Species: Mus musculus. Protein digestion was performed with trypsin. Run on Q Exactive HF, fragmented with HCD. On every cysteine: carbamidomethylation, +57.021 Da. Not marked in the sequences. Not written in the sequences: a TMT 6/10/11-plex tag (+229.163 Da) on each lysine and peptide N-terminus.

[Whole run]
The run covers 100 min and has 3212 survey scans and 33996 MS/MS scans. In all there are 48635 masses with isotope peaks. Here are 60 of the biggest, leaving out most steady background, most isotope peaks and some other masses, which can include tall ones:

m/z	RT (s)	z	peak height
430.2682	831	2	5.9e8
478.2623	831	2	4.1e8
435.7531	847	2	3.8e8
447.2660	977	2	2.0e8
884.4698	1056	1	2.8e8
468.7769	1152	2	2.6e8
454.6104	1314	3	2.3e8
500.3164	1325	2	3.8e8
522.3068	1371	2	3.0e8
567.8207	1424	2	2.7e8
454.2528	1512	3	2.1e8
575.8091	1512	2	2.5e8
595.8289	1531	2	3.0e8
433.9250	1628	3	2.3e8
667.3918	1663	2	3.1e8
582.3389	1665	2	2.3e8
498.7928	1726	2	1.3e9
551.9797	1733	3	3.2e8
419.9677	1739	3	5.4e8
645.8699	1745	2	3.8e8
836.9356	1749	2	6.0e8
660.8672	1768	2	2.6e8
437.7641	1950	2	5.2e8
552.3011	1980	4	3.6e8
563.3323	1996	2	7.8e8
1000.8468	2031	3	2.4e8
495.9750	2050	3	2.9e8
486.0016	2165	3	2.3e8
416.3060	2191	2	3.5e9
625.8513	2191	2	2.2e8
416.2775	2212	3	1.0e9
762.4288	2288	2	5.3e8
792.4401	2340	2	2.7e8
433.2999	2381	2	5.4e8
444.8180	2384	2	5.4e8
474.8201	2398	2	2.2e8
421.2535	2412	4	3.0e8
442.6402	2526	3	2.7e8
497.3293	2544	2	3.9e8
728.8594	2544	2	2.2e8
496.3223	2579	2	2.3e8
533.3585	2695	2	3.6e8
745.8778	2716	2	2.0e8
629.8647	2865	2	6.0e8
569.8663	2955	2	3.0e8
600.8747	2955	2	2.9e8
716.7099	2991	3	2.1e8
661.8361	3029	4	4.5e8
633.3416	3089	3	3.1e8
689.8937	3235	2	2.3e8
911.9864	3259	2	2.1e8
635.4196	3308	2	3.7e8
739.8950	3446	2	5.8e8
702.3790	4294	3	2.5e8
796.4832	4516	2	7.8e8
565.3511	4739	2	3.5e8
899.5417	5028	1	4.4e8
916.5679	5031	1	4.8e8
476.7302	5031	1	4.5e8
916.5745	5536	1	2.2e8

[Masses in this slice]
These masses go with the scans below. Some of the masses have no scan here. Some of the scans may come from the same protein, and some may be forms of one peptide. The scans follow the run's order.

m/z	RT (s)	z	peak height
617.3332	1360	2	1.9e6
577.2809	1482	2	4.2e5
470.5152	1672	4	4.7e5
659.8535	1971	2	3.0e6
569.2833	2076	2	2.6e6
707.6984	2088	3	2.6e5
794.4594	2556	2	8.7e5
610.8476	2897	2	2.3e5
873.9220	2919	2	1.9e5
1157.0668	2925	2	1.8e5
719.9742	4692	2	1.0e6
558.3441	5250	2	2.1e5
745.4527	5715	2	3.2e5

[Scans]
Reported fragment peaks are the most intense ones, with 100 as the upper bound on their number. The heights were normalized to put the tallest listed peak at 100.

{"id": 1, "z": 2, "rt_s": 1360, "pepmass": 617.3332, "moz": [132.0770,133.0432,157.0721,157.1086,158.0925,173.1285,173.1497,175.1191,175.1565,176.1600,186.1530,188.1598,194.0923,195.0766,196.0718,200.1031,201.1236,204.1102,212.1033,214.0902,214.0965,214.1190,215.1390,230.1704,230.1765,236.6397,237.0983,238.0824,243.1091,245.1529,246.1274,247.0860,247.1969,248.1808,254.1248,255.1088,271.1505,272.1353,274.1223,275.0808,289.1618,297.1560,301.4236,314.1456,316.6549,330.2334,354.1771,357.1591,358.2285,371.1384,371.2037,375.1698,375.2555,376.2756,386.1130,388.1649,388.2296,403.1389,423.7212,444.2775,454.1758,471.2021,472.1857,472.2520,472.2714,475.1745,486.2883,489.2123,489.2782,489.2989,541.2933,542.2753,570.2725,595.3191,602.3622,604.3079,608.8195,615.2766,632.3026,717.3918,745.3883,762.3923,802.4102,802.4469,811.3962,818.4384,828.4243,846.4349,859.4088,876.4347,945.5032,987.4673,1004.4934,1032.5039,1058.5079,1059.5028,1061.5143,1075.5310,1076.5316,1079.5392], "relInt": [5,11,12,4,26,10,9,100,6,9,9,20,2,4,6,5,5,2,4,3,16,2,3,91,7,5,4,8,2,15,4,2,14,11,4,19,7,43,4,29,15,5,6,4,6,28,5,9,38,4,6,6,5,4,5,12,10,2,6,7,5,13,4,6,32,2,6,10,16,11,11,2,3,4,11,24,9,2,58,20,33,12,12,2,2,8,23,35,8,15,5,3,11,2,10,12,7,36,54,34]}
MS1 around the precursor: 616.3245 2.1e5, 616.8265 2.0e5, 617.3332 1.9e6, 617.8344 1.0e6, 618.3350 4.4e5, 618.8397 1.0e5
Likeliest peptide: QNCLTVNR
Assignment confidence: very strong, 99%
Protein: Voltage-dependent P/Q-type calcium channel subunit alpha-1A (Cacna1a, P97445)
Marked peaks:
y1 175.1191
y2 289.1618
y3 388.2296
y4 489.2782
y5 602.3622
y6 762.3923
y7 876.4347
b1 358.2285
b2 472.2714
b3 632.3026
b4 745.3883
b5 846.4349
b6 945.5032
y1-H2O 157.1086
y1-NH3 158.0925
y2-H2O 271.1505
y2-NH3 272.1353
y3-NH3 371.2037
y4-NH3 472.2520
y7-NH3 859.4088
b3-NH3 615.2766
b5-H2O 828.4243
a1 330.2334
a2 444.2775
a3 604.3079
a4 717.3918
a5 818.4384
precursor-NH3^2 608.8195
TV-CO internal 173.1285
TV internal 201.1236
VN internal 214.1190
LT internal 215.1390
CL-CO internal 246.1274
NC-CO internal 247.0860
CL internal 274.1223
NC internal 275.0808
CLT-H2O internal 357.1591
CLT internal 375.1698
NCL internal 388.1649
NCLT internal 489.2123
imm C(cam) 133.0432
cleaved tag 230.1704

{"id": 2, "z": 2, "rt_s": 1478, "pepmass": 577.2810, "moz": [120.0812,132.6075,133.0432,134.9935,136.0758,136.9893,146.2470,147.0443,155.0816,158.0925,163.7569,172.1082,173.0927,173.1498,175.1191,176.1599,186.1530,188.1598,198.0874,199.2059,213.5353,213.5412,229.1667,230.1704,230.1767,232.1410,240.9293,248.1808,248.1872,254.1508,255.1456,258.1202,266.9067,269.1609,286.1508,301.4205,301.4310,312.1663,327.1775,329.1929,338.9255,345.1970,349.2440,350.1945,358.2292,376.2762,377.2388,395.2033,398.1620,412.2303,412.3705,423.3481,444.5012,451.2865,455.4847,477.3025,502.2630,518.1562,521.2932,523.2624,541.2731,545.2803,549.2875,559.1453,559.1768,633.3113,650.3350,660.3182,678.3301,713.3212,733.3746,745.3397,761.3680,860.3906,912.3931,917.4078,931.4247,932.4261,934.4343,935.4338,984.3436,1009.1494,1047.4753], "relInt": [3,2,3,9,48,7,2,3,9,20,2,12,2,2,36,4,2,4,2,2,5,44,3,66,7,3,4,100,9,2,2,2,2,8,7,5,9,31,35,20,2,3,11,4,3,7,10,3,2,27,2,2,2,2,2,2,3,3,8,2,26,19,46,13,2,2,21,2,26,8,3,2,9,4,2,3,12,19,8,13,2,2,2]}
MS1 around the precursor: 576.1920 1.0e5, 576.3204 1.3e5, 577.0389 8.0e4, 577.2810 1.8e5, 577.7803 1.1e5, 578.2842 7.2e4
Likeliest peptide: FGDEM(ox)PGR
Assignment confidence: very strong, 98%
Protein: Voltage-dependent P/Q-type calcium channel subunit alpha-1A (Cacna1a, P97445)
Marked peaks:
y1 175.1191
y2 232.1410
y3 329.1929
b1 377.2388
b3 549.2875
b4 678.3301
y1-NH3 158.0925
y3-NH3 312.1663
y4-CH4SO 412.2303
y5-CH4SO 541.2731
y7-CH4SO 713.3212
b4-H2O 660.3182
b5-CH4SO 761.3680
a1 349.2440
a3 521.2932
a4 650.3350
precursor-CH4SO^2 545.2803
imm F 120.0812
cleaved tag 230.1704

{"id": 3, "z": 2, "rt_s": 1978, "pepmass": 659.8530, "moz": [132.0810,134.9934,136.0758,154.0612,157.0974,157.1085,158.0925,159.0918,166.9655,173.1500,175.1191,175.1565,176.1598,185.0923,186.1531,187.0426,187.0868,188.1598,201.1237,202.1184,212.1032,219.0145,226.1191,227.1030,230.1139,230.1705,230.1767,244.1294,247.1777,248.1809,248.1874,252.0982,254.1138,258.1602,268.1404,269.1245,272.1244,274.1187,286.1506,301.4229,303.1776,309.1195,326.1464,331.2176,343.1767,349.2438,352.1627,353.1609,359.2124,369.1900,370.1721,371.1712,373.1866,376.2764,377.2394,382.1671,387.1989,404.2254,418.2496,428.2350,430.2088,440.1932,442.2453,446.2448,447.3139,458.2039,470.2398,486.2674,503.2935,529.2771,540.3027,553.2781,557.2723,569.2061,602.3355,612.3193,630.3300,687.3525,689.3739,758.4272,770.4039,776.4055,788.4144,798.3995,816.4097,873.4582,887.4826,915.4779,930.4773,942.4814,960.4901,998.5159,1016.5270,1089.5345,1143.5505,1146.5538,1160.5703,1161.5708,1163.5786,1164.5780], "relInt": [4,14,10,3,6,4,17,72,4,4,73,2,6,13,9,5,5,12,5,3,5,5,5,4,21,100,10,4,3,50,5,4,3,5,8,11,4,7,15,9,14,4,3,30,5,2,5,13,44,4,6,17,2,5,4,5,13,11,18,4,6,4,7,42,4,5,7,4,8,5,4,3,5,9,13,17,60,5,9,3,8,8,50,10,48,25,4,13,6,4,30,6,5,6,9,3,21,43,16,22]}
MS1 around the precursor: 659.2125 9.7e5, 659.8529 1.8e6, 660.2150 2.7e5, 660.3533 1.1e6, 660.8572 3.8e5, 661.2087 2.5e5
Likeliest peptide: ESPSWVTQR
Assignment confidence: very strong, 99%
Protein: Voltage-dependent P/Q-type calcium channel subunit alpha-1A (Cacna1a, P97445)
Marked peaks:
y1 175.1191
y2 303.1776
y3 404.2254
y4 503.2935
y5 689.3739
y6 776.4055
y7 873.4582
y8 960.4901
b1 359.2124
b2 446.2448
b4 630.3300
b5 816.4097
b6 915.4779
b7 1016.5270
y1-H2O 157.1085
y1-NH3 158.0925
y2-NH3 286.1506
y3-NH3 387.1989
y4-NH3 486.2674
y8-H2O 942.4814
b2-H2O 428.2350
b4-H2O 612.3193
b5-H2O 798.3995
b7-H2O 998.5159
a1 331.2176
a2 418.2496
a4 602.3355
a5 788.4144
a6 887.4826
SP-CO internal 157.0974
SP internal 185.0923
VT internal 201.1237
TQ-CO internal 202.1184
TQ-H2O internal 212.1032
TQ internal 230.1139
SPS-H2O internal 254.1138
SPS internal 272.1244
SW internal 274.1187
PSW-H2O internal 353.1609
PSW internal 371.1712
SWV internal 373.1866
SPSW internal 458.2039
PSWV internal 470.2398
imm W 159.0918
cleaved tag 230.1705

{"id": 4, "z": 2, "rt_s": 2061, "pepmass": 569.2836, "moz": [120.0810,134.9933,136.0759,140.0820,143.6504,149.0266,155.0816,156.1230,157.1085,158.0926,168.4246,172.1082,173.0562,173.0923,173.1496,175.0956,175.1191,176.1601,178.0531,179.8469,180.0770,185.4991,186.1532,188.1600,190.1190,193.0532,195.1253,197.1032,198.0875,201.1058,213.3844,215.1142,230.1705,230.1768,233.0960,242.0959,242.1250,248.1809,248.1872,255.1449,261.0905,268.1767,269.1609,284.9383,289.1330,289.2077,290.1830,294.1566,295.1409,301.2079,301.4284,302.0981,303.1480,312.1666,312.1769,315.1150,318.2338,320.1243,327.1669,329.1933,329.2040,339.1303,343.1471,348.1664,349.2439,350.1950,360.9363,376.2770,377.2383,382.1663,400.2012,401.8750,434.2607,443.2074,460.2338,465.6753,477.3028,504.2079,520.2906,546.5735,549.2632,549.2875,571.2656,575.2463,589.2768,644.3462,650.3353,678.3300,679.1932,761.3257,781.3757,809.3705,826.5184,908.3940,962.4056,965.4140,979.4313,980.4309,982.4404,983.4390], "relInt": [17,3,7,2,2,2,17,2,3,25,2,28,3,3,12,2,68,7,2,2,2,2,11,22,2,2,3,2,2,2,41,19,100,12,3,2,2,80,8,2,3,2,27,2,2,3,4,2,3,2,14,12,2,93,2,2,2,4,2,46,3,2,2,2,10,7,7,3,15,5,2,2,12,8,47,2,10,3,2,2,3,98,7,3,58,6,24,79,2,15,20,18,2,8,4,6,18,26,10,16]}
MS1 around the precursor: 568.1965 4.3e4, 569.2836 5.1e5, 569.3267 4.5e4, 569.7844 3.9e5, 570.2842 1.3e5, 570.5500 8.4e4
Against scan 2, this peptide measures about 15.99 Da lighter. Recurring here: scan 2's b1, b3, b4, y1 and y3.
Likeliest peptide: FGDEMPGR
Assignment confidence: very strong, 99%
Protein: Voltage-dependent P/Q-type calcium channel subunit alpha-1A (Cacna1a, P97445)
Marked peaks:
y1 175.1191
y3 329.1933
y4 460.2338
y5 589.2768
y5^2 295.1409
y7 761.3257
b1 377.2383
b2 434.2607
b3 549.2875
b4 678.3300
b5 809.3705
y1-H2O 157.1085
y1-NH3 158.0926
y2-NH3 215.1142
y3-NH3 312.1666
y4-NH3 443.2074
y5-H2O 571.2656
a1 349.2439
a4 650.3353
a5 781.3757
PG internal 155.0816
GD internal 173.0562
EM-CO internal 233.0960
EM internal 261.0905
GDE internal 302.0981
imm F 120.0810
cleaved tag 230.1705

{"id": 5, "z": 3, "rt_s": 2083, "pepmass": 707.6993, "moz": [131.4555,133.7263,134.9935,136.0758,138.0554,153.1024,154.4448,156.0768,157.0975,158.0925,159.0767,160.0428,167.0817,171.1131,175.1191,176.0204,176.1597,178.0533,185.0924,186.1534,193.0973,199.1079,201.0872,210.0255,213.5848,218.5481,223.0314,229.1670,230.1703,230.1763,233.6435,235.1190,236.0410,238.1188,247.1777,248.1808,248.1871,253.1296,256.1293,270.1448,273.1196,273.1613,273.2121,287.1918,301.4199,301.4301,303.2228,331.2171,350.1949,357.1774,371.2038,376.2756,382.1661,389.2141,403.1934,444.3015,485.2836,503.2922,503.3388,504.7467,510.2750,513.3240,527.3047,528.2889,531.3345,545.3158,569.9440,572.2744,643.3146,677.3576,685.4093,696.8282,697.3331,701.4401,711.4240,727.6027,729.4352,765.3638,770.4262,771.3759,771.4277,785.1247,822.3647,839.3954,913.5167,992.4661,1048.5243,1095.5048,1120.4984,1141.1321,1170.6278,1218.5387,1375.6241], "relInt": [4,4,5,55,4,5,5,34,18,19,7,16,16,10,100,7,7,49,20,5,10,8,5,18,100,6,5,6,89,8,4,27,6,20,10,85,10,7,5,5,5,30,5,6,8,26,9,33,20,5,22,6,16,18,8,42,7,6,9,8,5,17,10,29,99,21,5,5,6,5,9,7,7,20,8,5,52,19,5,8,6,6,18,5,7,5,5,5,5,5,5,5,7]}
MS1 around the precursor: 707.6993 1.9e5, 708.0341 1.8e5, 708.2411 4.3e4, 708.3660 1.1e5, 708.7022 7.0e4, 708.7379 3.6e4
Likeliest peptide: TLSPTPSAEGYQDVRDR
Assignment confidence: very strong, 99%
Protein: Actin-binding LIM protein 1 (Ablim1, Q8K4G5)
Marked peaks:
y1 175.1191
y4 545.3158
y4^2 273.1613
y8^2 504.7467
y12^2 696.8282
y15^2 839.3954
b1 331.2171
b2 444.3015
b3 531.3345
b5 729.4352
b7 913.5167
b10 1170.6278
y1-NH3 158.0925
y2-NH3 273.1196
y4-H2O 527.3047
y4-NH3 528.2889
y5-NH3 643.3146
y6-NH3 771.3759
y9-NH3 1120.4984
y12-NH3 1375.6241
b3-H2O 513.3240
b5-H2O 711.4240
a1 303.2228
a3 503.3388
a5 701.4401
PSA-H2O internal 238.1188
PSA internal 256.1293
TPSA internal 357.1774
DVR internal 371.2038
imm Y 136.0758
cleaved tag 230.1703
y12^2 iso1 697.3331

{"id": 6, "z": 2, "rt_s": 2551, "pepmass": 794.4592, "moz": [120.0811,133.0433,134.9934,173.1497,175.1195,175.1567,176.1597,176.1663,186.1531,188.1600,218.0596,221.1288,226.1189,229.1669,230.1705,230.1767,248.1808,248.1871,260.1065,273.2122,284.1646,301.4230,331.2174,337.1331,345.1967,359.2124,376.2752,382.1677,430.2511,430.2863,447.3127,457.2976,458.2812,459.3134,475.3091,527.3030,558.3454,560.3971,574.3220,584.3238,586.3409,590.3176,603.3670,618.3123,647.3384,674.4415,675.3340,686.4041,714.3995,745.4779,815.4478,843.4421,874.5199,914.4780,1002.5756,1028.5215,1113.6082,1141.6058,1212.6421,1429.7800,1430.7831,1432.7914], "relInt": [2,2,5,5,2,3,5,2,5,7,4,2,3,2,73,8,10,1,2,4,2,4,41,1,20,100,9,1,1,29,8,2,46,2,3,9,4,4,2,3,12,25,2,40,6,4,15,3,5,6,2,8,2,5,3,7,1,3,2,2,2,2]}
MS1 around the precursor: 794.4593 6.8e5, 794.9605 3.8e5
Likeliest peptide: DLQQEANLAK
Assignment confidence: very strong, 99%
Protein: RIB43A-like with coiled-coils protein 2 (Ribc2, Q9D4Q1)
Marked peaks:
y1 376.2752
y2 447.3127
y3 560.3971
y4 674.4415
y5 745.4779
y6 874.5199
y7 1002.5756
b1 345.1967
b2 458.2812
b3 586.3409
b4 714.3995
b5 843.4421
b6 914.4780
b7 1028.5215
b8 1141.6058
b9 1212.6421
y8-NH3 1113.6082
a2 430.2863
a3 558.3454
a4 686.4041
a5 815.4478
cleaved tag 230.1705

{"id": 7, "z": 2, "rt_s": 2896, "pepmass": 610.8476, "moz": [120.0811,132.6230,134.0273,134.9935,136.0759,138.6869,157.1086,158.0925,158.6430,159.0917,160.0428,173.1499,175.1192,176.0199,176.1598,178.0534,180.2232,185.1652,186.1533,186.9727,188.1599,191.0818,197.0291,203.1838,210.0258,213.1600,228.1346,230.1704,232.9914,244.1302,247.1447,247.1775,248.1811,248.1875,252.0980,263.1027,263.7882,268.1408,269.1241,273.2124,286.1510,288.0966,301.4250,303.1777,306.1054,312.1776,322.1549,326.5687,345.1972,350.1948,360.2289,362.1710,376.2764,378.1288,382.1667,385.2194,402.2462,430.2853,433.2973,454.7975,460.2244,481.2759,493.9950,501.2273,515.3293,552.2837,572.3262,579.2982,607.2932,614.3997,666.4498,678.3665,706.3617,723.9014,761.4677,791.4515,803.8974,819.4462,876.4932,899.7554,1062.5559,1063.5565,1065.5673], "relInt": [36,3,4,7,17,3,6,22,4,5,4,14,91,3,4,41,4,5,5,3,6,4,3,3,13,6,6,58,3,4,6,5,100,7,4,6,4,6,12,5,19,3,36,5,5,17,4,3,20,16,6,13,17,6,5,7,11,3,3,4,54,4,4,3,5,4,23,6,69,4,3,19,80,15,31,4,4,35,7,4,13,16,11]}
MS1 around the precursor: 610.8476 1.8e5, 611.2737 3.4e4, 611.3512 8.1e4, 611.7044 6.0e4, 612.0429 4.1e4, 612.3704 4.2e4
Likeliest peptide: DDFVLVQR
Assignment confidence: very strong, 99%
Protein: Coiled-coil and C2 domain-containing protein 1A (Cc2d1a, Q8K1A6)
Marked peaks:
y1 175.1192
y2 303.1777
y3 402.2462
y4 515.3293
y5 614.3997
y6 761.4677
y7 876.4932
b1 345.1972
b2 460.2244
b3 607.2932
b4 706.3617
b5 819.4462
y1-H2O 157.1086
y1-NH3 158.0925
y2-NH3 286.1510
y3-NH3 385.2194
a3 579.2982
a4 678.3665
a5 791.4515
VL-CO internal 185.1652
VL internal 213.1600
VQ internal 228.1346
FV internal 247.1447
DF internal 263.1027
FVL internal 360.2289
DFV internal 362.1710
imm F 120.0811
cleaved tag 230.1704

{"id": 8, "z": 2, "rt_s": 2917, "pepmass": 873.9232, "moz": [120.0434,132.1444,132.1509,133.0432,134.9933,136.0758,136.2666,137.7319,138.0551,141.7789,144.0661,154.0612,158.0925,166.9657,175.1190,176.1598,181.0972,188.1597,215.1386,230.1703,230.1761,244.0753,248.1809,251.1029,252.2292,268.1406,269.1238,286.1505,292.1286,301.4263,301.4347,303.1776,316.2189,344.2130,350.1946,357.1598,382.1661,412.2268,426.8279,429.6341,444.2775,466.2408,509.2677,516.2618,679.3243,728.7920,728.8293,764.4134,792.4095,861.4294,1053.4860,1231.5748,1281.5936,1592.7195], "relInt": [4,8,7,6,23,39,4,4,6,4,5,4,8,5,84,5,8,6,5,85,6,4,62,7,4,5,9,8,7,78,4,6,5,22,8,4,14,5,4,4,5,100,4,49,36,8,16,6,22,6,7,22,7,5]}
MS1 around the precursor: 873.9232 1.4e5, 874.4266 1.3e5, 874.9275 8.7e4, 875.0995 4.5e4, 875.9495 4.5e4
Likeliest peptide: NGDYLCTLDYQR
Assignment confidence: very strong, 99%
Protein: Actin-binding LIM protein 1 (Ablim1, Q8K4G5)
Marked peaks:
y1 175.1190
y2 303.1776
y3 466.2408
y9 1231.5748
b1 344.2130
b3 516.2618
b4 679.3243
b5 792.4095
b7 1053.4860
b9 1281.5936
y1-NH3 158.0925
y2-NH3 286.1505
a1 316.2189
a5 764.4134
TL internal 215.1386
YQ internal 292.1286
imm C(cam) 133.0432
imm Y 136.0758
cleaved tag 230.1703

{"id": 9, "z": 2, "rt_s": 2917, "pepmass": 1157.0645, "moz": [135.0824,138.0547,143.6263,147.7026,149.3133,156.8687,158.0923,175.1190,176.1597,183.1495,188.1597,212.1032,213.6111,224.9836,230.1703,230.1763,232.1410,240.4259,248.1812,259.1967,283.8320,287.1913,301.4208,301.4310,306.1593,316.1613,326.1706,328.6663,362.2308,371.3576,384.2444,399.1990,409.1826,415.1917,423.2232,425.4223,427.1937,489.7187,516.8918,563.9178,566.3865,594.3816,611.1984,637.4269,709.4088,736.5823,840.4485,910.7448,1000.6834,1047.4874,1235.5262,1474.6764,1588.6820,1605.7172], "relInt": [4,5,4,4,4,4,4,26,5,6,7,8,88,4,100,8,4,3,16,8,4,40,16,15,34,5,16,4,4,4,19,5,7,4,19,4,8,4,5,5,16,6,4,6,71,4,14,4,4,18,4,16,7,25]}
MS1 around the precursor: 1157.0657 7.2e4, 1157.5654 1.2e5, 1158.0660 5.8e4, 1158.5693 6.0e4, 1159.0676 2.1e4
Likeliest peptide: GPPIDMPNSQPNSQSVEMR
Assignment confidence: strong, 90%
Protein: Voltage-dependent P/Q-type calcium channel subunit alpha-1A (Cacna1a, P97445)
Marked peaks:
y1 175.1190
y2 306.1593
y9 1047.4874
b1 287.1913
b2 384.2444
b4 594.3816
b5 709.4088
b6 840.4485
y1-NH3 158.0923
a1 259.1967
a4 566.3865
PID internal 326.1706
PPID internal 423.2232
PNSQ internal 427.1937
cleaved tag 230.1703

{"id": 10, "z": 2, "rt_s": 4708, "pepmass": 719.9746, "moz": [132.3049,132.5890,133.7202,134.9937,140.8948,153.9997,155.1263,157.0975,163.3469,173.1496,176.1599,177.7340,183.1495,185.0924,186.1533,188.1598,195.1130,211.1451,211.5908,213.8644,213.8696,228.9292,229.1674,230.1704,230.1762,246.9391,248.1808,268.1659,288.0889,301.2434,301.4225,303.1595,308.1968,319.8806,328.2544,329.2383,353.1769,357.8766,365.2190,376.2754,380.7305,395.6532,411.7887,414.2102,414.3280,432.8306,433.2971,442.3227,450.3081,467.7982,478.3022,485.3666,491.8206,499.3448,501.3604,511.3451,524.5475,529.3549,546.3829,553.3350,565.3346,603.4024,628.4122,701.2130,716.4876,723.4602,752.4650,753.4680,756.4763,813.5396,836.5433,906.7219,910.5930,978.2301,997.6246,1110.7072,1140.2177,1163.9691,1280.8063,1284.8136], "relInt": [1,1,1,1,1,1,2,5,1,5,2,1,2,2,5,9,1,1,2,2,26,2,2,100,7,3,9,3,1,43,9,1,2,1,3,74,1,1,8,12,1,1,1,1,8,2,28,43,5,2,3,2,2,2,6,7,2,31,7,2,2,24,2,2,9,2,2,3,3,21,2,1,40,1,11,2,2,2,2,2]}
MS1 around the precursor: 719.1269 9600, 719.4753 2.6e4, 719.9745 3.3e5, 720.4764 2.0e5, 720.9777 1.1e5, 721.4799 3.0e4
Likeliest peptide: VISPPLGLGK
Assignment confidence: very strong, 99%
Protein: Voltage-dependent P/Q-type calcium channel subunit alpha-1A (Cacna1a, P97445)
Marked peaks:
y1 376.2754
y2 433.2971
y3 546.3829
y4 603.4024
y5 716.4876
y6 813.5396
y7 910.5930
y8 997.6246
y9 1110.7072
b1 329.2383
b2 442.3227
b3 529.3549
b5 723.4602
b6 836.5433
b3-H2O 511.3451
a1 301.2434
a2 414.3280
a3 501.3604
SP-CO internal 157.0975
PL-CO internal 183.1495
SP internal 185.0924
PP internal 195.1130
PL internal 211.1451
PLG internal 268.1659
PPL internal 308.1968
PPLG internal 365.2190
PPLGL internal 478.3022
cleaved tag 230.1704

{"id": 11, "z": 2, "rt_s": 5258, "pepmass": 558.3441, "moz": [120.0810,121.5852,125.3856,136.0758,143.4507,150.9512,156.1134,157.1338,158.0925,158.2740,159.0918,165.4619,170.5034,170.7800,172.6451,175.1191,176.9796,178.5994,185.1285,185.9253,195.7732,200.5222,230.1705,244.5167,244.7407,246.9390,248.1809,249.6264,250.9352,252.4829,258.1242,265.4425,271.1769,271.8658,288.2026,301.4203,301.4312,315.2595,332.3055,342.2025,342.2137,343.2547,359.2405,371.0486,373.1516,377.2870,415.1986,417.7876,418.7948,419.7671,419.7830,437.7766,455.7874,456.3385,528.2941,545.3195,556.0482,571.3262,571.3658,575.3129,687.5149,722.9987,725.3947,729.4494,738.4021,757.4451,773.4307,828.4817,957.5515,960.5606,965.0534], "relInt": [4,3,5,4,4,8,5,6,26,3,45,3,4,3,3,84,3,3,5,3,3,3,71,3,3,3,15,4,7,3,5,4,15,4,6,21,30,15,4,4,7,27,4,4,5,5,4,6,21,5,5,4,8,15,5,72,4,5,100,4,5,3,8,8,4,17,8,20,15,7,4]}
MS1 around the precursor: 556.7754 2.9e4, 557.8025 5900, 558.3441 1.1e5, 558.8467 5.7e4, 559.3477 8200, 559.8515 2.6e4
Likeliest peptide: LLDWALR
Assignment confidence: very strong, 99%
Protein: Metal transporter CNNM1 (Cnnm1, Q0GA42)
Marked peaks:
y1 175.1191
y2 288.2026
y3 359.2405
y4 545.3195
y6 773.4307
b1 343.2547
b2 456.3385
b3 571.3658
b4 757.4451
b5 828.4817
y1-NH3 158.0925
y2-NH3 271.1769
y3-NH3 342.2137
y4-NH3 528.2941
a1 315.2595
a4 729.4494
AL-CO internal 157.1338
AL internal 185.1285
WA internal 258.1242
DWA internal 373.1516
LDW internal 415.1986
imm W 159.0918
cleaved tag 230.1705

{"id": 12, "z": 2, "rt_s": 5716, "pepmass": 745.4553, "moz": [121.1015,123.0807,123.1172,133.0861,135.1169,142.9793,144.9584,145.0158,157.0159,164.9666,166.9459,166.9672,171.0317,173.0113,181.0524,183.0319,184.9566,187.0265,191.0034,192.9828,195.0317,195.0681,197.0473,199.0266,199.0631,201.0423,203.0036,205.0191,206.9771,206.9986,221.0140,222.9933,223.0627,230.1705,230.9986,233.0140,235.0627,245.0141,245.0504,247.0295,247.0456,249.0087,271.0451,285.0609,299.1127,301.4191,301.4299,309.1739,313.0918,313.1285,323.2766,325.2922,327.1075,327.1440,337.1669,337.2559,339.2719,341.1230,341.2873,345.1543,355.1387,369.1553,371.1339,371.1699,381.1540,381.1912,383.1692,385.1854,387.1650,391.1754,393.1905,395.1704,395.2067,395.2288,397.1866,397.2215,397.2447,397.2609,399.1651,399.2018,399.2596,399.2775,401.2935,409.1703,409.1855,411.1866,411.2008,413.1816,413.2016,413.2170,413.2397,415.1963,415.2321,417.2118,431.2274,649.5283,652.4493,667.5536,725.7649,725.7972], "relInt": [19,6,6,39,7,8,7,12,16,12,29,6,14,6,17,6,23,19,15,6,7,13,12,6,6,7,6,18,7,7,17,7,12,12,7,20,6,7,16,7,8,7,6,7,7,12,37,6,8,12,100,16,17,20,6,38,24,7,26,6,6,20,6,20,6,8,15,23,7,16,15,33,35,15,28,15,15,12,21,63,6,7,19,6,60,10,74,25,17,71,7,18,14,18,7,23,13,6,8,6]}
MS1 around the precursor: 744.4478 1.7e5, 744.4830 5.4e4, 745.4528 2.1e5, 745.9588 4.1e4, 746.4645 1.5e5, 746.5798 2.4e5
Likeliest peptide: unknown

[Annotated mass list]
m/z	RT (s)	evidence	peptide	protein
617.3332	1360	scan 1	QNCLTVNR	Cacna1a
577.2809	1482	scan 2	FGDEM(ox)PGR	Cacna1a
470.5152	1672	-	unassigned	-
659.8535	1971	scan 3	ESPSWVTQR	Cacna1a
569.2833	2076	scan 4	FGDEMPGR	Cacna1a
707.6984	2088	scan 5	TLSPTPSAEGYQDVRDR	Ablim1
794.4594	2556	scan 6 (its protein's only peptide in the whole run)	DLQQEANLAK	Ribc2 (rests on one peptide)
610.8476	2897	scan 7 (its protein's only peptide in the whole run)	DDFVLVQR	Cc2d1a (rests on one peptide)
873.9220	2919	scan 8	NGDYLCTLDYQR	Ablim1
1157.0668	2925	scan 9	GPPIDMPNSQPNSQSVEMR	Cacna1a
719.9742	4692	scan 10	VISPPLGLGK	Cacna1a
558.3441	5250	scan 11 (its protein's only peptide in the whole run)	LLDWALR	Cnnm1 (rests on one peptide)
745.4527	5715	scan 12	unassigned	-

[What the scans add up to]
- Scans 1, 2, 3, 4, 9 and 10: 5 peptides of Voltage-dependent P/Q-type calcium channel subunit alpha-1A (Cacna1a, P97445). These scans cover residues 4-11, 71-78, 1809-1818, 1978-1986 and 2002-2020 of its 2368 residues.
- Scans 5 and 8: 2 peptides of Actin-binding LIM protein 1 (Ablim1, Q8K4G5). These scans cover residues 141-152 and 473-489 of its 861 residues.